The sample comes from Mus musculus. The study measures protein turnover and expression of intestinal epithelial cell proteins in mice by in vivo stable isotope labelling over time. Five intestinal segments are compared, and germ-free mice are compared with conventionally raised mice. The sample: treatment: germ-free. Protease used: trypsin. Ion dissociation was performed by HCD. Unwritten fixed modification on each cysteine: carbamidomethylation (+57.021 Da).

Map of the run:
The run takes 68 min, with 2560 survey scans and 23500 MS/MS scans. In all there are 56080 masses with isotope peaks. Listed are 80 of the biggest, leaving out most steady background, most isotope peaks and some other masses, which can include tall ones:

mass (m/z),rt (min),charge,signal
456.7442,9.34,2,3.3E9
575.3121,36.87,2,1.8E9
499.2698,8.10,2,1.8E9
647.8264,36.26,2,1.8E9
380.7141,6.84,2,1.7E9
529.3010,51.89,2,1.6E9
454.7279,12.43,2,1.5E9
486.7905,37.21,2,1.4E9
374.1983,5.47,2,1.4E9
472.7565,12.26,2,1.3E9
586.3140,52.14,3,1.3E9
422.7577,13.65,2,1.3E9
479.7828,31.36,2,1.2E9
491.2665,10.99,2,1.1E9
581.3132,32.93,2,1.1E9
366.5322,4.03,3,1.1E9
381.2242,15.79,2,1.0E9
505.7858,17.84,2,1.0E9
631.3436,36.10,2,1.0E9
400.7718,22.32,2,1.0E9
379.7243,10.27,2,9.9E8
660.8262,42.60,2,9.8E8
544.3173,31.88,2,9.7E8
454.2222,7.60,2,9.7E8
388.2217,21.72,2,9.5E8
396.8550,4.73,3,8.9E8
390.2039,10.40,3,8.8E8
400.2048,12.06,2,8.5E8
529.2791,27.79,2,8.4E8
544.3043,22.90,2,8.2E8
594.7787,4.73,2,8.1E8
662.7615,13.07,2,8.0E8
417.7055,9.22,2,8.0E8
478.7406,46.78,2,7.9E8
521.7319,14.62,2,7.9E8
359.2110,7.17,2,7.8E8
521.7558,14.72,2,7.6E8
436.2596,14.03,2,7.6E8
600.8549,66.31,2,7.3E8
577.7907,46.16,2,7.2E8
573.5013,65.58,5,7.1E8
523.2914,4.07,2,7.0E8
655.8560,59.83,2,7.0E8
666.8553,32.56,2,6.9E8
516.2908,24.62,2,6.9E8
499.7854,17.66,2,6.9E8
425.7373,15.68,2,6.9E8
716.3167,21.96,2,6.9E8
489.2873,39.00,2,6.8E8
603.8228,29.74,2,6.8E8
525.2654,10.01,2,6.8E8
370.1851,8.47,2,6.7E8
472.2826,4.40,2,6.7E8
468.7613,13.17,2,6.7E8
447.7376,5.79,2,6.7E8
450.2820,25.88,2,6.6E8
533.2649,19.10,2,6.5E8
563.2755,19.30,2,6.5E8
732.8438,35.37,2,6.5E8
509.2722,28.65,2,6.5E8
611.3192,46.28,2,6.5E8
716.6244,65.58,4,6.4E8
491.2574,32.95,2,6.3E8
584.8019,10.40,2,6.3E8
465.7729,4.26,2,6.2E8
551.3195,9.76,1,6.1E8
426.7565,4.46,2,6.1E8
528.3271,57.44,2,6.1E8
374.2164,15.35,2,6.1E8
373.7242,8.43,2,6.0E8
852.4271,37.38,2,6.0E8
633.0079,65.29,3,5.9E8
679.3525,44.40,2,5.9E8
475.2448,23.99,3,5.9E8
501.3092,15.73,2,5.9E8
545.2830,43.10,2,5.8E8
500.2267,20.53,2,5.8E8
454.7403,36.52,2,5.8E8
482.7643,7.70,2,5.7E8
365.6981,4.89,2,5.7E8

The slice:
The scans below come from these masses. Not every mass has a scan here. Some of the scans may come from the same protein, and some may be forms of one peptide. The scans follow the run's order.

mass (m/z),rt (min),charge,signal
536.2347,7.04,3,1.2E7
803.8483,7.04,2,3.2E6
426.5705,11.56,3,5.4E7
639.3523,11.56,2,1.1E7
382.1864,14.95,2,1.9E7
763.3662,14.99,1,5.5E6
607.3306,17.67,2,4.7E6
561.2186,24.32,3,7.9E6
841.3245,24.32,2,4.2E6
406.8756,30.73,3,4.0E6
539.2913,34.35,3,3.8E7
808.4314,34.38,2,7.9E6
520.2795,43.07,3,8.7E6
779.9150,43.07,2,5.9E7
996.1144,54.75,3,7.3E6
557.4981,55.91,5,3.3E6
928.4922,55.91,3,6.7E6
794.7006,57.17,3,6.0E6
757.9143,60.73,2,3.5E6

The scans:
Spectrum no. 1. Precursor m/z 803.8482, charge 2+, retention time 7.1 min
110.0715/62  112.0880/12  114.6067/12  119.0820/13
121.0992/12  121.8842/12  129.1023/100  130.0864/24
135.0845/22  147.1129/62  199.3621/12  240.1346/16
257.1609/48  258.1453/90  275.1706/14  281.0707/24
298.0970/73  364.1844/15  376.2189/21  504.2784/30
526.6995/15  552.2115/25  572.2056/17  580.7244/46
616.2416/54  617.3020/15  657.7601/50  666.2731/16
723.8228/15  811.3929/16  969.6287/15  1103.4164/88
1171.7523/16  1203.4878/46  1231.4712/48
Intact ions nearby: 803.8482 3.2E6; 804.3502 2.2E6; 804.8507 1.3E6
Proposed peptide: CHLRCTCDGATQK
Probability correct: 0.99
Close rivals: none in contention
Protein: Mucin-2 (Fcgbpl1, E9PVG8)
Explained peaks: 110.0715 is imm H, 112.0880 is imm R-NH3, 129.1023 is y1-H2O, 130.0864 is y1-NH3, 147.1129 is y1, 257.1609 is y2-H2O, 258.1453 is y2-NH3, 275.1706 is y2, 298.0970 is b2, 376.2189 is y3, 504.2784 is y5, 552.2115 is b8^2+, 572.2056 is b9-NH3^2+, 580.7244 is b9^2+, 616.2416 is b10^2+, 657.7601 is b11-H2O^2+, 1103.4164 is b8, 1203.4878 is a10, 1231.4712 is b10

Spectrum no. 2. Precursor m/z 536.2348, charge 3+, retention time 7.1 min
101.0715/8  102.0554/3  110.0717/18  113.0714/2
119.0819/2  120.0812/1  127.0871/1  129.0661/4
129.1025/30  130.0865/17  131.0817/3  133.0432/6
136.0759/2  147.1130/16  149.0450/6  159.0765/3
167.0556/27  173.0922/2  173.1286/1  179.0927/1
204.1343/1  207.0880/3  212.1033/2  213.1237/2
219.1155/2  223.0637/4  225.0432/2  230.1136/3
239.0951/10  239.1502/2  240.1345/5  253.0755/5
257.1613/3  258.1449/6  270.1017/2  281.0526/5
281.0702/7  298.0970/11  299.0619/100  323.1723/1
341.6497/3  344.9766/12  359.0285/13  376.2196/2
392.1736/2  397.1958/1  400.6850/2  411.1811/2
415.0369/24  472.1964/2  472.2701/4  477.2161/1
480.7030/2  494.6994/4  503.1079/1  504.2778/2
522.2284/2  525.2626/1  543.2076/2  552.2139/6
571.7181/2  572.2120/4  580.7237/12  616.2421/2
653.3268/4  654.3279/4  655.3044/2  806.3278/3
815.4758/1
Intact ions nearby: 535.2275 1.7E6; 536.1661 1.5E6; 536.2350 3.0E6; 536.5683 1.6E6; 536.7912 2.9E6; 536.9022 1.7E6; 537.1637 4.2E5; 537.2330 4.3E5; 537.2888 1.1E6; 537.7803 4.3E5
Same neutral mass as scan 1, at another charge and at about the same time. Shared peaks include scan 1's b2, b8^2+, b9^2+, b10^2+, y1, y3 and y5.
Proposed peptide: CHLRCTCDGATQK
Probability correct: 0.99
Close rivals: none in contention
Protein: Mucin-2 (Fcgbpl1, E9PVG8)
Explained peaks: 101.0715 is imm Q, 110.0717 is imm H, 129.1025 is y1-H2O, 130.0865 is y1-NH3, 133.0432 is a1, 147.1130 is y1, 212.1033 is internal GAT-H2O, 230.1136 is internal GAT, 257.1613 is y2-H2O, 258.1449 is y2-NH3, 270.1017 is a2, 298.0970 is b2, 376.2196 is y3, 411.1811 is b3, 494.6994 is b7^2+, 504.2778 is y5, 543.2076 is b8-H2O^2+, 552.2139 is b8^2+, 571.7181 is b9-H2O^2+, 572.2120 is b9-NH3^2+, 580.7237 is b9^2+, 616.2421 is b10^2+, 655.3044 is y11^2+

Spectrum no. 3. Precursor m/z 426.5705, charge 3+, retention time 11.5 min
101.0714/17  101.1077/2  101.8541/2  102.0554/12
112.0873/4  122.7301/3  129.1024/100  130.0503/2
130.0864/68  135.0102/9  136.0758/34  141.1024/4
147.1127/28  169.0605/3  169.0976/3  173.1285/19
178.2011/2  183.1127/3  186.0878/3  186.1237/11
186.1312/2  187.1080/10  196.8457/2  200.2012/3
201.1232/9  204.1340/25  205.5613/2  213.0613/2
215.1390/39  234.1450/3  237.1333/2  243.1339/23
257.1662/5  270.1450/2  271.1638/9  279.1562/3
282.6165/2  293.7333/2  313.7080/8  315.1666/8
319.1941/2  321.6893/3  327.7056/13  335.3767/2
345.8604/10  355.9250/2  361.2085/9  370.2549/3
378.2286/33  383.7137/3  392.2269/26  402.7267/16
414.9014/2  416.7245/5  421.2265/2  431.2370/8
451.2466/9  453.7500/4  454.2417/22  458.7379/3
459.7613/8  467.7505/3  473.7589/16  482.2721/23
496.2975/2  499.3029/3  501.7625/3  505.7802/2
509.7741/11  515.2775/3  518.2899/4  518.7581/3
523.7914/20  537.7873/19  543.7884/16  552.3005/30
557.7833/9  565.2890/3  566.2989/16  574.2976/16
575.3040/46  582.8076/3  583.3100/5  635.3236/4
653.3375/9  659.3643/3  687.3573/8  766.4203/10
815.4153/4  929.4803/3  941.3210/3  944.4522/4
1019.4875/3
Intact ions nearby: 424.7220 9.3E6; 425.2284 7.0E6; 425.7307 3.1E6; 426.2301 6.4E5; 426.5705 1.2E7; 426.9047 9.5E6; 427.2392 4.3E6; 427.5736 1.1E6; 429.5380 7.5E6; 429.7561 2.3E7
Proposed peptide: LEVRREYQGK
Probability correct: 0.99
Close rivals: none in contention
Protein: Mucin-2 (Fcgbpl1, E9PVG8)
Explained peaks: 101.0714 is imm Q, 101.1077 is imm K, 102.0554 is imm E, 112.0873 is imm R-NH3, 129.1024 is y1-H2O, 130.0864 is y1-NH3, 136.0758 is imm Y, 147.1127 is y1, 186.1237 is y2-H2O, 187.1080 is y2-NH3, 204.1340 is y2, 215.1390 is a2, 243.1339 is b2, 315.1666 is y3-NH3, 319.1941 is b5-NH3^2+, 327.7056 is b5^2+, 345.8604 is y8^3+, 383.7137 is b6-NH3^2+, 392.2269 is b6^2+, 473.7589 is b7^2+, 509.7741 is y8-NH3^2+, 518.2899 is y8^2+, 537.7873 is b8^2+, 557.7833 is b9-NH3^2+, 566.2989 is b9^2+, 574.2976 is y9-NH3^2+, 582.8076 is y9^2+, 583.3100 is y9^2+ isotope, 766.4203 is b6-NH3, 929.4803 is b7-NH3

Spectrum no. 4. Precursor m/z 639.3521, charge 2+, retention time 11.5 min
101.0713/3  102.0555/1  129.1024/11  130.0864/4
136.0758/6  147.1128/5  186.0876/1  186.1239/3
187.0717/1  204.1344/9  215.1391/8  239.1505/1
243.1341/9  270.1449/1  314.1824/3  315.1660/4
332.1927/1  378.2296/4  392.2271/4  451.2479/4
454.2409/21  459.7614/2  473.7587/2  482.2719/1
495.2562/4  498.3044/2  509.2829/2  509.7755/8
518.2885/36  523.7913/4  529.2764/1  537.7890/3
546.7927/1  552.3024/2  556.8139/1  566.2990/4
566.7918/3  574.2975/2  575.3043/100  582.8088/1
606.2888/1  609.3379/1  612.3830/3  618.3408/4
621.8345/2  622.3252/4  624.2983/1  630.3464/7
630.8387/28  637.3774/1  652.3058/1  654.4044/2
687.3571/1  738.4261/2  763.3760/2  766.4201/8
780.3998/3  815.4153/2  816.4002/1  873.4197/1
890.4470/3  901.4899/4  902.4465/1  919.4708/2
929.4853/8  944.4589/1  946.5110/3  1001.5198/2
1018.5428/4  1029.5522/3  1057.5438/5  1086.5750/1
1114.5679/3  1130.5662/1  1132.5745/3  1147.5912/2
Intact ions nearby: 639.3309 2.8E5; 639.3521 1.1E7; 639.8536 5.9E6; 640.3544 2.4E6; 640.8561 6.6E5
The same neutral mass as scan 3, at another charge and at about the same time. Shared peaks include that scan's b6^2+, b7^2+, b8^2+, b9^2+, y1, y2, y8^2+ and y9^2+.
Proposed peptide: LEVRREYQGK
Probability correct: 0.99
Close rivals: none in contention
Protein: Mucin-2 (Fcgbpl1, E9PVG8)
Explained peaks: 101.0713 is imm Q, 102.0555 is imm E, 129.1024 is y1-H2O, 130.0864 is y1-NH3, 136.0758 is imm Y, 147.1128 is y1, 186.0876 is internal QG, 186.1239 is y2-H2O, 204.1344 is y2, 215.1391 is a2, 243.1341 is b2, 314.1824 is y3-H2O, 315.1660 is y3-NH3, 332.1927 is y3, 392.2271 is b6^2+, 473.7587 is b7^2+, 495.2562 is y4, 498.3044 is b4, 509.2829 is y8-H2O^2+, 509.7755 is y8-NH3^2+, 518.2885 is y8^2+, 529.2764 is b8-NH3^2+, 537.7890 is b8^2+, 566.2990 is b9^2+, 574.2975 is y9-NH3^2+, 582.8088 is y9^2+, 606.2888 is y5-H2O, 624.2983 is y5, 630.3464 is precursor-H2O^2+, 630.8387 is precursor-NH3^2+, 637.3774 is b5-NH3, 654.4044 is b5, 763.3760 is y6-NH3, 766.4201 is b6-NH3, 780.3998 is y6, 919.4708 is y7-NH3, 929.4853 is b7-NH3, 946.5110 is b7, 1018.5428 is y8-NH3, 1057.5438 is b8-NH3, 1114.5679 is b9-NH3, 1147.5912 is y9-NH3

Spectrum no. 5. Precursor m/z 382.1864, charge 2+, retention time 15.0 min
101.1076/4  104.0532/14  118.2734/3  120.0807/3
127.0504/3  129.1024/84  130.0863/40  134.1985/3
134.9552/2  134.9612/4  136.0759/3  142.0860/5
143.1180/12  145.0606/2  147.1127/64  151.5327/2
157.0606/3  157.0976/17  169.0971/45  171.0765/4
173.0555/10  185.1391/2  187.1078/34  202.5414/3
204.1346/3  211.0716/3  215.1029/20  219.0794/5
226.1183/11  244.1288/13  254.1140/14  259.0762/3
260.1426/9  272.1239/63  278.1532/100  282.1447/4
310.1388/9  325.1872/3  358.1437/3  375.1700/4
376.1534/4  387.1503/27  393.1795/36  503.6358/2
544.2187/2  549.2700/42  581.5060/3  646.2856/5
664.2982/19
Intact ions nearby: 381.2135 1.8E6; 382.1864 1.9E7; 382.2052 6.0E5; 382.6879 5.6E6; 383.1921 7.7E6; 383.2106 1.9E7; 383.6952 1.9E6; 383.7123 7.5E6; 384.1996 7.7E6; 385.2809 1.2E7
Proposed peptide: VN[+0.9840]GVDMK
Probability correct: 0.99
Close rivals: none in contention
Protein: Mucin-2 (Fcgbpl1, E9PVG8)
Explained peaks: 101.1076 is imm K, 104.0532 is imm M, 129.1024 is y1-H2O, 130.0863 is y1-NH3, 145.0606 is internal N[+0.9840]G-CO, 147.1127 is y1, 157.0976 is internal GV, 173.0555 is internal N[+0.9840]G, 187.1078 is a2, 215.1029 is b2, 244.1288 is a3, 254.1140 is b3-H2O, 260.1426 is y2-H2O, 272.1239 is b3, 278.1532 is y2, 375.1700 is y3-H2O, 376.1534 is y3-NH3, 387.1503 is internal N[+0.9840]GVD, 393.1795 is y3, 549.2700 is y5, 646.2856 is y6-H2O, 664.2982 is y6

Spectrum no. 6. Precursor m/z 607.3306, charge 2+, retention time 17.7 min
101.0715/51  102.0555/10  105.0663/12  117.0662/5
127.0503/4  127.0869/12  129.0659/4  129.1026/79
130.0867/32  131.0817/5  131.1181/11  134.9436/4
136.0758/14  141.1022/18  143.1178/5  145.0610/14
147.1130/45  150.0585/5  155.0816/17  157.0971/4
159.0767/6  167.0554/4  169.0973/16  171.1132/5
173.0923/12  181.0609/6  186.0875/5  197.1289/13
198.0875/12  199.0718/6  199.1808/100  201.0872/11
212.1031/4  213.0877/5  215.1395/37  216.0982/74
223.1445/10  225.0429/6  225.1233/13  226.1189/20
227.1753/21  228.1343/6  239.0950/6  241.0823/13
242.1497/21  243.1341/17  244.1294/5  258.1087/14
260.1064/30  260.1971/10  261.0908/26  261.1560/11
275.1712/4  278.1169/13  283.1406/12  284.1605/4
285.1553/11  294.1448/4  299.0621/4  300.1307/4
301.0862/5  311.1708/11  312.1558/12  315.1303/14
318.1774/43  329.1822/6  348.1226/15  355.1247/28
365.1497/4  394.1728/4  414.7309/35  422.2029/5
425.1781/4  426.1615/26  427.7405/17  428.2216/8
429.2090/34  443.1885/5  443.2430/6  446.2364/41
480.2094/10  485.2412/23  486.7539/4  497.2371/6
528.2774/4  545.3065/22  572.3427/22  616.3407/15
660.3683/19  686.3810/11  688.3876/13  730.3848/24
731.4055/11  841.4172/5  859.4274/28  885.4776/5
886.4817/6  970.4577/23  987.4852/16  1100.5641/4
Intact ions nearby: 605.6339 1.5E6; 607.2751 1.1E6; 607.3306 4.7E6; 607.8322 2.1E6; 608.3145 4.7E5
Proposed peptide: ILQENAVQGNK
Probability correct: 0.99
Close rivals: none in contention
Protein: Mucin-2 (Fcgbpl1, E9PVG8)
Explained peaks: 101.0715 is imm Q, 102.0555 is imm E, 129.1026 is y1-H2O, 130.0867 is y1-NH3, 147.1130 is y1, 199.1808 is a2, 227.1753 is b2, 244.1294 is y2-NH3, 261.1560 is y2, 285.1553 is internal NAV, 300.1307 is internal QGN, 315.1303 is internal ENA, 318.1774 is y3, 429.2090 is y4-NH3, 443.1885 is internal QENA, 446.2364 is y4, 485.2412 is y9-H2O^2+, 528.2774 is y5-NH3, 545.3065 is y5, 616.3407 is y6, 730.3848 is y7, 841.4172 is y8-H2O, 859.4274 is y8, 970.4577 is y9-NH3, 987.4852 is y9, 1100.5641 is y10

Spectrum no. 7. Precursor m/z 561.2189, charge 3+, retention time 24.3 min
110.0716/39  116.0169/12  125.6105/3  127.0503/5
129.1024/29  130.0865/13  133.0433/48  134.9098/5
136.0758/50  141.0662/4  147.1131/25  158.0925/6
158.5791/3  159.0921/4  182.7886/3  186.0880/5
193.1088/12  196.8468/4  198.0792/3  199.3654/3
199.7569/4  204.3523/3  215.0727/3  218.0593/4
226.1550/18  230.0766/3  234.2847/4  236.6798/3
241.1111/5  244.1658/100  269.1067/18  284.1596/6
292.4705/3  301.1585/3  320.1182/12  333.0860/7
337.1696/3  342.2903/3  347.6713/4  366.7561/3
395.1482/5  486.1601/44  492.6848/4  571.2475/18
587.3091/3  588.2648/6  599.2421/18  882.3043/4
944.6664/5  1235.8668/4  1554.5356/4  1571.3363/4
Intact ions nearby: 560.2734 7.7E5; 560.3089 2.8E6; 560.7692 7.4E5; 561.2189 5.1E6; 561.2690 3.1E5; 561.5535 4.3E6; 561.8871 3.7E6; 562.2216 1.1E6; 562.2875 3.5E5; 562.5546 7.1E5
Proposed peptide: HMCGLCGDYNDDPK
Probability correct: 0.99
Close rivals: none in contention
Protein: Mucin-2 (Fcgbpl1, E9PVG8)
Explained peaks: 110.0716 is imm H, 129.1024 is y1-H2O, 130.0865 is y1-NH3, 133.0433 is imm C(cam), 136.0758 is imm Y, 147.1131 is y1, 215.0727 is b3^2+, 218.0593 is internal CG, 226.1550 is y2-H2O, 230.0766 is internal ND, 241.1111 is a2, 244.1658 is y2, 269.1067 is b2, 333.0860 is internal CGD, 486.1601 is b4, 571.2475 is a5, 588.2648 is y5, 599.2421 is b5

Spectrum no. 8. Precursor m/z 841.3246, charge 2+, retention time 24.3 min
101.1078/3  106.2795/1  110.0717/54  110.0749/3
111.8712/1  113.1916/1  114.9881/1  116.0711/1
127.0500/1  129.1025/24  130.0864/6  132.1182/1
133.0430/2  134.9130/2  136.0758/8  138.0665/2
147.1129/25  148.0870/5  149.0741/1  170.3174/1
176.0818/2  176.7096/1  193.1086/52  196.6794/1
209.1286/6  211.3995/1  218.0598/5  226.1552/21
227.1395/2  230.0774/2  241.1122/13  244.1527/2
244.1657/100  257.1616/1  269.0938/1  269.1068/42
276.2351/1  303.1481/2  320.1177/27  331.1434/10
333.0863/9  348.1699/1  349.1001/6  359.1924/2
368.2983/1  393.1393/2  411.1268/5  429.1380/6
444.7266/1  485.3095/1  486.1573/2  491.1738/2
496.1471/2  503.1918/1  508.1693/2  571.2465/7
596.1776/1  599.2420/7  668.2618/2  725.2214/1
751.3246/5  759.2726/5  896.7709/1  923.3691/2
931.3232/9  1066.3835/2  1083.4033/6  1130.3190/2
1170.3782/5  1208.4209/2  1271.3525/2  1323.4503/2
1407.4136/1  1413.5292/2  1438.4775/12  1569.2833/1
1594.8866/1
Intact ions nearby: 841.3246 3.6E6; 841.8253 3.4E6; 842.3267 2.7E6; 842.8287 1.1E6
The same neutral mass as scan 7, in a different charge state and at about the same time. The peaks in common include that scan's b2, b4, b5, y1 and y2.
Proposed peptide: HMCGLCGDYNDDPK
Probability correct: 0.99
Close rivals: none in contention
Protein: Mucin-2 (Fcgbpl1, E9PVG8)
Explained peaks: 101.1078 is imm K, 110.0717 is imm H, 129.1025 is y1-H2O, 130.0864 is y1-NH3, 133.0430 is imm C(cam), 136.0758 is imm Y, 147.1129 is y1, 218.0598 is internal CG, 226.1552 is y2-H2O, 227.1395 is y2-NH3, 230.0774 is internal ND, 241.1122 is a2, 244.1657 is y2, 269.1068 is b2, 331.1434 is internal CGL, 333.0863 is internal CGD, 349.1001 is internal MCG, 359.1924 is y3, 393.1393 is internal DYN, 411.1268 is b3-H2O, 429.1380 is b3, 486.1573 is b4, 491.1738 is internal CGLC, 496.1471 is internal CGDY, 508.1693 is internal DYND, 571.2465 is a5, 599.2420 is b5, 751.3246 is y6, 759.2726 is b6, 923.3691 is y8, 931.3232 is b8, 1066.3835 is y9-NH3, 1083.4033 is y9, 1208.4209 is b10, 1323.4503 is b11, 1413.5292 is y12, 1438.4775 is b12

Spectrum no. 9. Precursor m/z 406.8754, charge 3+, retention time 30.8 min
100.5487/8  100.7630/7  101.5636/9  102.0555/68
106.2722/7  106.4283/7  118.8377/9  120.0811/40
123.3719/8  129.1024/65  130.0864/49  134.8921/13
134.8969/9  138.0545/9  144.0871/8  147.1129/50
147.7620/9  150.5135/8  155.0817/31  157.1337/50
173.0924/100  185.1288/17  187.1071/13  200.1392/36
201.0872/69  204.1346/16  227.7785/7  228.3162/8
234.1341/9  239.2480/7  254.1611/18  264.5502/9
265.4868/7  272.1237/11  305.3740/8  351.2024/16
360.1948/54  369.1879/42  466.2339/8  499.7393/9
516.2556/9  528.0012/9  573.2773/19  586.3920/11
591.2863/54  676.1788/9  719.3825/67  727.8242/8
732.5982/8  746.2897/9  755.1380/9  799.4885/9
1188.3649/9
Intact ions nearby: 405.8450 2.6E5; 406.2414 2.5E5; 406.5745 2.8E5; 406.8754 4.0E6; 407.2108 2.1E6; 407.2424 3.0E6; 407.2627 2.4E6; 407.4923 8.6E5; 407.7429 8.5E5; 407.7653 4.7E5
Proposed peptide: AEAIDPRDFGK
Probability correct: 0.99
Close rivals: none in contention
Protein: Mucin-2 (Fcgbpl1, E9PVG8)
Explained peaks: 102.0555 is imm E, 120.0811 is imm F, 129.1024 is y1-H2O, 130.0864 is y1-NH3, 147.1129 is y1, 157.1337 is internal AI-CO, 173.0924 is a2, 185.1288 is internal AI, 187.1071 is y2-NH3, 201.0872 is b2, 204.1346 is y2, 254.1611 is internal PR, 272.1237 is b3, 351.2024 is y3, 360.1948 is y6^2+, 369.1879 is internal DPR, 466.2339 is y4, 516.2556 is internal PRDF, 573.2773 is internal PRDFG, 719.3825 is y6

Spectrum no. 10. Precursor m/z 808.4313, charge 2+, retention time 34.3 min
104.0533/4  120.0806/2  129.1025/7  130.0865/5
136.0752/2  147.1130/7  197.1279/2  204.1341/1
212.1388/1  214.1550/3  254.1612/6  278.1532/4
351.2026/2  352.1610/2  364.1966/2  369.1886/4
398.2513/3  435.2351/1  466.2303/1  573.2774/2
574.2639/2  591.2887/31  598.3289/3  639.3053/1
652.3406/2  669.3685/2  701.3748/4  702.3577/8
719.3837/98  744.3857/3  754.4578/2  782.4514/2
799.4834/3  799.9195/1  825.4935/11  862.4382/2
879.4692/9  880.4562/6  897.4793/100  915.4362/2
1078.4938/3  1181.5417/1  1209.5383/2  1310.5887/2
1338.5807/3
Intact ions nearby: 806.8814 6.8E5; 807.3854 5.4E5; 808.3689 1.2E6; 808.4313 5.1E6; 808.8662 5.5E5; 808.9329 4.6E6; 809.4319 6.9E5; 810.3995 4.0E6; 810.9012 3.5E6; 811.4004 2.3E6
Against scan 9, this peptide measures about 397.24 Da heavier. Recurring here: scan 9's y1, y2, y3, y4 and y6. Moved by the same mass: that scan's b2 to 598.3289 (b5 here), b3 to 669.3685 (b6 here).
Proposed peptide: QIRAEAIDPRDFGK
Probability correct: 0.99
Close rivals: none in contention
Protein: Mucin-2 (Fcgbpl1, E9PVG8)
Explained peaks: 120.0806 is imm F, 129.1025 is y1-H2O, 130.0865 is y1-NH3, 147.1130 is y1, 204.1341 is y2, 214.1550 is a2, 254.1612 is internal PR, 351.2026 is y3, 369.1886 is internal DPR, 398.2513 is b3, 466.2303 is y4, 573.2774 is internal PRDFG, 598.3289 is b5, 652.3406 is b6-NH3, 669.3685 is b6, 701.3748 is y6-H2O, 702.3577 is y6-NH3, 719.3837 is y6, 754.4578 is a7, 782.4514 is b7, 799.9195 is precursor-NH3^2+, 879.4692 is b8-H2O, 880.4562 is b8-NH3, 897.4793 is b8

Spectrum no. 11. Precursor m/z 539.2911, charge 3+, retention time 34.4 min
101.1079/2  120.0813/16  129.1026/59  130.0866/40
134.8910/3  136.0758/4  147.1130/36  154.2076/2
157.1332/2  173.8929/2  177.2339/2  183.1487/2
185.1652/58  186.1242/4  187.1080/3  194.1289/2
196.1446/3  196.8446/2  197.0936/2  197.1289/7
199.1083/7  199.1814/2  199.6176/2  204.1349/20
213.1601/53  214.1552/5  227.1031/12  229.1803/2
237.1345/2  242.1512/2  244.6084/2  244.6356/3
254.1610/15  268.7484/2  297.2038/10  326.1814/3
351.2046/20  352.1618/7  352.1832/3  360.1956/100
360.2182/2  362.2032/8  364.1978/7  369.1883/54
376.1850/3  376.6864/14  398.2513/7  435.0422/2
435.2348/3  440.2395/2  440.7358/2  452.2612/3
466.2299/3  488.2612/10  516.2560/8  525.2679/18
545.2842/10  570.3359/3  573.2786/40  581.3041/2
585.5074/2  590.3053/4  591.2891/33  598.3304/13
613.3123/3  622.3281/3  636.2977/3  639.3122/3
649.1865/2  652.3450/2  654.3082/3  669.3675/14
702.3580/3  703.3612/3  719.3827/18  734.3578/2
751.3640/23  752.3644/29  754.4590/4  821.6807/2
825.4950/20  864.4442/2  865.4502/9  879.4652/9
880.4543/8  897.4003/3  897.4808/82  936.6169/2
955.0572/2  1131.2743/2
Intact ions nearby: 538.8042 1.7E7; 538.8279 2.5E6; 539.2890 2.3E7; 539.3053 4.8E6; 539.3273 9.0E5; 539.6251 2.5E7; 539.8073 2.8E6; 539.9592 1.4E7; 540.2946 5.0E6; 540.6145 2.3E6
The same neutral mass as scan 10, at another charge and at about the same time. Shared peaks include scan 10's b5, b6, b8, y1, y2, y3, y4 and y6.
Proposed peptide: QIRAEAIDPRDFGK
Probability correct: 0.99
Close rivals: none in contention
Protein: Mucin-2 (Fcgbpl1, E9PVG8)
Explained peaks: 101.1079 is imm K, 120.0813 is imm F, 129.1026 is y1-H2O, 130.0866 is y1-NH3, 147.1130 is y1, 186.1242 is y2-H2O, 187.1080 is y2-NH3, 204.1349 is y2, 214.1552 is a2, 242.1512 is b2, 254.1610 is internal PR, 326.1814 is b6-H2O^2+, 351.2046 is y3, 360.1956 is y6^2+, 369.1883 is internal DPR, 398.2513 is b3, 440.2395 is b8-H2O^2+, 452.2612 is b4-NH3, 466.2299 is y4, 516.2560 is internal PRDF, 570.3359 is a5, 573.2786 is internal PRDFG, 581.3041 is b5-NH3, 598.3304 is b5, 622.3281 is y5, 652.3450 is b6-NH3, 669.3675 is b6, 702.3580 is y6-NH3, 719.3827 is y6, 879.4652 is b8-H2O, 880.4543 is b8-NH3, 897.4808 is b8

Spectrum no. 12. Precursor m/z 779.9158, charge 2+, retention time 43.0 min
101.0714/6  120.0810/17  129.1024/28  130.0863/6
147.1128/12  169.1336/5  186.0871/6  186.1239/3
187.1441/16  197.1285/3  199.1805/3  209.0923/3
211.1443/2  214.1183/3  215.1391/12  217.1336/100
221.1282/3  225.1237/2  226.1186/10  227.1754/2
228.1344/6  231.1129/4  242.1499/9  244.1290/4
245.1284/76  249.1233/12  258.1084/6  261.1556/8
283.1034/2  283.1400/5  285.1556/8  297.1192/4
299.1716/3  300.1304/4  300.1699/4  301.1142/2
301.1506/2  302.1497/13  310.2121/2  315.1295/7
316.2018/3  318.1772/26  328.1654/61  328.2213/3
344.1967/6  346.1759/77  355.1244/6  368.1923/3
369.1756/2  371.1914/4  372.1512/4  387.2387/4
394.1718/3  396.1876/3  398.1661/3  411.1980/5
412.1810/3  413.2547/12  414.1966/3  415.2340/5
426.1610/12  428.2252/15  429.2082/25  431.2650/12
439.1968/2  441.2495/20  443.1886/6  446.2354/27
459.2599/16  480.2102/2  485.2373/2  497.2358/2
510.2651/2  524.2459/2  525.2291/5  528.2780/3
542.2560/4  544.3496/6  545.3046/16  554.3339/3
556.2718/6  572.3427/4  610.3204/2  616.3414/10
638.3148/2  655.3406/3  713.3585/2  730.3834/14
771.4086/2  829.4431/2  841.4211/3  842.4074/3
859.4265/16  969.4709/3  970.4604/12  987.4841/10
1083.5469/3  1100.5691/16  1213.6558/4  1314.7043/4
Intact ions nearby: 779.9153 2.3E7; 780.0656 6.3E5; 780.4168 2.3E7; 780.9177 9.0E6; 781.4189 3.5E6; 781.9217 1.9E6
Against scan 6, the neutral mass is about 345.17 Da heavier. The peaks in common include that scan's y3, y4, y5, y6, y7, y8, y9 and y10. Shifted by that mass: that scan's b2 to 572.3427 (b5 here).
Proposed peptide: PFTILQENAVQGNK
Probability correct: 0.99
Close rivals: none in contention
Protein: Mucin-2 (Fcgbpl1, E9PVG8)
Explained peaks: 101.0714 is imm Q, 120.0810 is imm F, 129.1024 is y1-H2O, 130.0863 is y1-NH3, 147.1128 is y1, 186.0871 is internal NA, 187.1441 is internal TI-CO, 197.1285 is internal TI-H2O, 199.1805 is internal IL-CO, 215.1391 is internal TI, 217.1336 is a2, 221.1282 is internal FT-CO, 227.1754 is internal IL, 228.1344 is internal VQ, 231.1129 is internal FT-H2O, 242.1499 is internal LQ, 244.1290 is y2-NH3, 245.1284 is b2, 249.1233 is internal FT, 258.1084 is internal QE, 261.1556 is y2, 285.1556 is internal NAV, 297.1192 is internal ENA-H2O, 299.1716 is internal AVQ, 300.1304 is internal QGN, 301.1506 is y3-NH3, 310.2121 is internal TIL-H2O, 315.1295 is internal ENA, 318.1772 is y3, 328.1654 is b3-H2O, 328.2213 is internal TIL, 346.1759 is b3, 371.1914 is internal LQE, 372.1512 is internal QEN, 414.1966 is internal ENAV, 428.2252 is y4-H2O, 429.2082 is y4-NH3, 431.2650 is a4, 441.2495 is b4-H2O, 443.1886 is internal QENA, 446.2354 is y4, 459.2599 is b4, 485.2373 is y9-H2O^2+, 528.2780 is y5-NH3, 544.3496 is a5, 545.3046 is y5, 554.3339 is b5-H2O, 572.3427 is b5, 616.3414 is y6, 713.3585 is y7-NH3, 730.3834 is y7, 771.4086 is precursor-NH3^2+, 829.4431 is b7, 841.4211 is y8-H2O, 842.4074 is y8-NH3, 859.4265 is y8, 969.4709 is y9-H2O, 970.4604 is y9-NH3, 987.4841 is y9, 1083.5469 is y10-NH3, 1100.5691 is y10, 1213.6558 is y11, 1314.7043 is y12

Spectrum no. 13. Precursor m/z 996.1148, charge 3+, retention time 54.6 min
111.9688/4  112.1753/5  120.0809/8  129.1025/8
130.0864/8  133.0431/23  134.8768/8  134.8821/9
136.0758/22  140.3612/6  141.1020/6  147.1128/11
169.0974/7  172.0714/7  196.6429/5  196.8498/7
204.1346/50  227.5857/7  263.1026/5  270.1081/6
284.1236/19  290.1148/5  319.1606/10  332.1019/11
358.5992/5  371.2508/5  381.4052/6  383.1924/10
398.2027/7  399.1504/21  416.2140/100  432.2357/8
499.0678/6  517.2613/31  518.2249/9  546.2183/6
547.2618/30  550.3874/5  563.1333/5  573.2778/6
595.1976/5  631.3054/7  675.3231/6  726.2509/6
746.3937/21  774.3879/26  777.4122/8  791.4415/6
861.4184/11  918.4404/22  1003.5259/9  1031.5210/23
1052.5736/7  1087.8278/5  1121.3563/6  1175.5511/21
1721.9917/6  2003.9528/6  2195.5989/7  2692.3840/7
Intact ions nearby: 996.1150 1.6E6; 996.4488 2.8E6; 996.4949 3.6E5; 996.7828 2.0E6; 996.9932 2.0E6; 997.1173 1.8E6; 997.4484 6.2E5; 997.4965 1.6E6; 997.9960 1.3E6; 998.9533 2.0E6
Proposed peptide: RFQDQVSGLCGNYNGDPADDFLTPDGK
Probability correct: 0.99
Close rivals: none in contention
Protein: Mucin-2 (Fcgbpl1, E9PVG8)
Explained peaks: 120.0809 is imm F, 129.1025 is y1-H2O, 130.0864 is y1-NH3, 133.0431 is imm C(cam), 136.0758 is imm Y, 141.1020 is internal PA-CO, 147.1128 is y1, 169.0974 is internal PA, 172.0714 is internal GN, 204.1346 is y2, 263.1026 is internal DF, 270.1081 is internal GDP, 284.1236 is internal DPA, 319.1606 is y3, 332.1019 is internal CGN, 398.2027 is y4-H2O, 399.1504 is internal DPAD, 416.2140 is y4, 432.2357 is b3, 517.2613 is y5, 546.2183 is internal PADDF, 547.2618 is b4, 675.3231 is b5, 746.3937 is a6, 774.3879 is b6, 777.4122 is y7, 861.4184 is b7, 918.4404 is b8, 1003.5259 is a9, 1031.5210 is b9, 1175.5511 is y11

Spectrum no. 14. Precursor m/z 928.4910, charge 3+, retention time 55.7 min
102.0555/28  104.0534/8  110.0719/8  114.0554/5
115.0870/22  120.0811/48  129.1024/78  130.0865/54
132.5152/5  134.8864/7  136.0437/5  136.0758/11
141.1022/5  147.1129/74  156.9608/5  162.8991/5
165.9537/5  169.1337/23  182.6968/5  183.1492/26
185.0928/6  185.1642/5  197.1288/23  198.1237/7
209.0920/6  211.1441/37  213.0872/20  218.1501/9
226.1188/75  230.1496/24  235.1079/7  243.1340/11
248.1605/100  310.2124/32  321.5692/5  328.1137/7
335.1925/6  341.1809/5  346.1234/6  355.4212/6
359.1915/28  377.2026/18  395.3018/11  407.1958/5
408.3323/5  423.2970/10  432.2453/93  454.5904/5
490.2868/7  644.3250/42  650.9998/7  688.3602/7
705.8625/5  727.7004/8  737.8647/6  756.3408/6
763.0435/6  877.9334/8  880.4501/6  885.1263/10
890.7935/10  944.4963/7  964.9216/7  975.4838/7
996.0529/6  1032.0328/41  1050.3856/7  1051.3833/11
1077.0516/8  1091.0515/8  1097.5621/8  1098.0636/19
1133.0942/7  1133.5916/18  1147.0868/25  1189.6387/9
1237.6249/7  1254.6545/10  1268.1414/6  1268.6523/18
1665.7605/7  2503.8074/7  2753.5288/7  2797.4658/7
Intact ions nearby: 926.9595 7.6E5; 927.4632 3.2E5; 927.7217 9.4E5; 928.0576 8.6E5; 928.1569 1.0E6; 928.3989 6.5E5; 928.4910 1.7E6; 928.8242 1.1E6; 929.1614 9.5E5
Proposed peptide: LPVLLDEDRVQAFRHGTDMVIETK at M+1
Probability correct: 0.90
Close rivals: none in contention
Protein: Mucin-2 (Fcgbpl1, E9PVG8)
Explained peaks: 102.0555 is imm E, 104.0534 is imm M, 110.0719 is imm H, 120.0811 is imm F, 129.1024 is y1-H2O, 130.0865 is y1-NH3, 147.1129 is y1, 169.1337 is internal PV-CO, 183.1492 is a2, 197.1288 is internal PV, 211.1441 is b2, 230.1496 is y2-H2O, 243.1340 is internal IE, 248.1605 is y2, 310.2124 is b3, 359.1915 is y3-H2O, 377.2026 is y3, 395.3018 is a4, 423.2970 is b4, 490.2868 is y4, 944.4963 is y16^2+, 975.4838 is y9-H2O, 1032.0328 is b18^2+, 1097.5621 is b19^2+, 1098.0636 is b19^2+ isotope, 1147.0868 is b20^2+, 1268.6523 is y11-H2O

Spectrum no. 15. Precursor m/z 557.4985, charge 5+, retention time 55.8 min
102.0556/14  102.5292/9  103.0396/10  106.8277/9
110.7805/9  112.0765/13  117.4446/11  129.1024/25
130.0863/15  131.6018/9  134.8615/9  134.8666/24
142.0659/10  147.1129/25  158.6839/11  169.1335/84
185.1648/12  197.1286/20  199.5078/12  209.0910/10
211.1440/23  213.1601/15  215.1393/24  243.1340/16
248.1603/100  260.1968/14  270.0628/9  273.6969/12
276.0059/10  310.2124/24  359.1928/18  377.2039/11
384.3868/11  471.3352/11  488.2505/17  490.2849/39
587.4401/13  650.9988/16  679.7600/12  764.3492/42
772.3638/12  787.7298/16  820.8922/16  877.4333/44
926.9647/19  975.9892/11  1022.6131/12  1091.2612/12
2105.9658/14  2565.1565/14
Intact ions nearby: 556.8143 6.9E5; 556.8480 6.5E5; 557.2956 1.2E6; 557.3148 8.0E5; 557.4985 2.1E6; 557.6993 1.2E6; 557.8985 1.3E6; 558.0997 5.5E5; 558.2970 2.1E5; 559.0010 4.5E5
Proposed peptide: LPVLLDEDRVQAFRHGTDMVIETK at M+1
Probability correct: 0.90
Close rivals: none in contention
Protein: Mucin-2 (Fcgbpl1, E9PVG8)
Explained peaks: 102.0556 is imm E, 129.1024 is y1-H2O, 130.0863 is y1-NH3, 147.1129 is y1, 211.1440 is b2, 248.1603 is y2, 310.2124 is b3, 359.1928 is y3-H2O, 377.2039 is y3, 490.2849 is y4

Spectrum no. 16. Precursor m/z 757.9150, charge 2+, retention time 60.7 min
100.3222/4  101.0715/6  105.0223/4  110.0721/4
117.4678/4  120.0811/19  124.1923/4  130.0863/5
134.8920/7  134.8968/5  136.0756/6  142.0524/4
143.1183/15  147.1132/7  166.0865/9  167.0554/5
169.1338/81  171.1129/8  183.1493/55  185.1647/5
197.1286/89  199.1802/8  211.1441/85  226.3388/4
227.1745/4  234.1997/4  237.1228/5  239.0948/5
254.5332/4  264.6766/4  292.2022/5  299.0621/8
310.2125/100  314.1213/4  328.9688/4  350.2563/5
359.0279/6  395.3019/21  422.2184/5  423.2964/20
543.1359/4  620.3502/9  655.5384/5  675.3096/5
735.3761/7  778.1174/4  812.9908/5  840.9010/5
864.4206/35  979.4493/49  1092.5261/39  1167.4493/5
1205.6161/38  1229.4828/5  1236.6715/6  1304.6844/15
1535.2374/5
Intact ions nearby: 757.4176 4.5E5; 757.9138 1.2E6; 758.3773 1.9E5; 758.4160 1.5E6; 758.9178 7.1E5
Proposed peptide: LPVLLDEDRVQAF
Probability correct: 0.99
Close rivals: none in contention
Protein: Mucin-2 (Fcgbpl1, E9PVG8)
Explained peaks: 101.0715 is imm Q, 120.0811 is imm F, 166.0865 is y1, 169.1338 is internal PV-CO, 183.1493 is a2, 197.1286 is internal PV, 199.1802 is internal LL-CO, 211.1441 is b2, 227.1745 is internal LL, 237.1228 is y2, 292.2022 is b3-H2O, 310.2125 is b3, 395.3019 is a4, 423.2964 is b4, 620.3502 is y5, 735.3761 is y6, 864.4206 is y7, 979.4493 is y8, 1092.5261 is y9, 1205.6161 is y10, 1304.6844 is y11

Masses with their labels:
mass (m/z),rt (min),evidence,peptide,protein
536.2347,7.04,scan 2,CHLRCTCDGATQK,Fcgbpl1
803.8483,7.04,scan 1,CHLRCTCDGATQK,Fcgbpl1
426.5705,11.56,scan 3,LEVRREYQGK,Fcgbpl1
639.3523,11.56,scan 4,LEVRREYQGK,Fcgbpl1
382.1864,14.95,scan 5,VN[+0.9840]GVDMK,Fcgbpl1
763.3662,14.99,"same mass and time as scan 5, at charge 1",VN[+0.9840]GVDMK,Fcgbpl1
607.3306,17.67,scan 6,ILQENAVQGNK,Fcgbpl1
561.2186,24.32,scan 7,HMCGLCGDYNDDPK,Fcgbpl1
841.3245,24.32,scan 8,HMCGLCGDYNDDPK,Fcgbpl1
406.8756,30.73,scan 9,AEAIDPRDFGK,Fcgbpl1
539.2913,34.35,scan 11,QIRAEAIDPRDFGK,Fcgbpl1
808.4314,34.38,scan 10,QIRAEAIDPRDFGK,Fcgbpl1
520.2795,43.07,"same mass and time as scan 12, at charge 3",PFTILQENAVQGNK,Fcgbpl1
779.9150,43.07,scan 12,PFTILQENAVQGNK,Fcgbpl1
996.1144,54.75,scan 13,RFQDQVSGLCGNYNGDPADDFLTPDGK,Fcgbpl1
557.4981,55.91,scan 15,LPVLLDEDRVQAFRHGTDMVIETK at M+1,Fcgbpl1
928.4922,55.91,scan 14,LPVLLDEDRVQAFRHGTDMVIETK at M+1,Fcgbpl1
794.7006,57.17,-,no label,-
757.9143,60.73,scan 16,LPVLLDEDRVQAF,Fcgbpl1

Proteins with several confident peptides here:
- Scans 1, 2, 3, 4, 5, 6, 7, 8, 9, 10, 11, 12, 13, 14, 15 and 16: 11 peptides of Mucin-2 (Fcgbpl1, E9PVG8). These scans cover residues 186-212, 404-416, 516-525, 601-614, 872-885, 913-943 and 967-980 of its 2581 residues.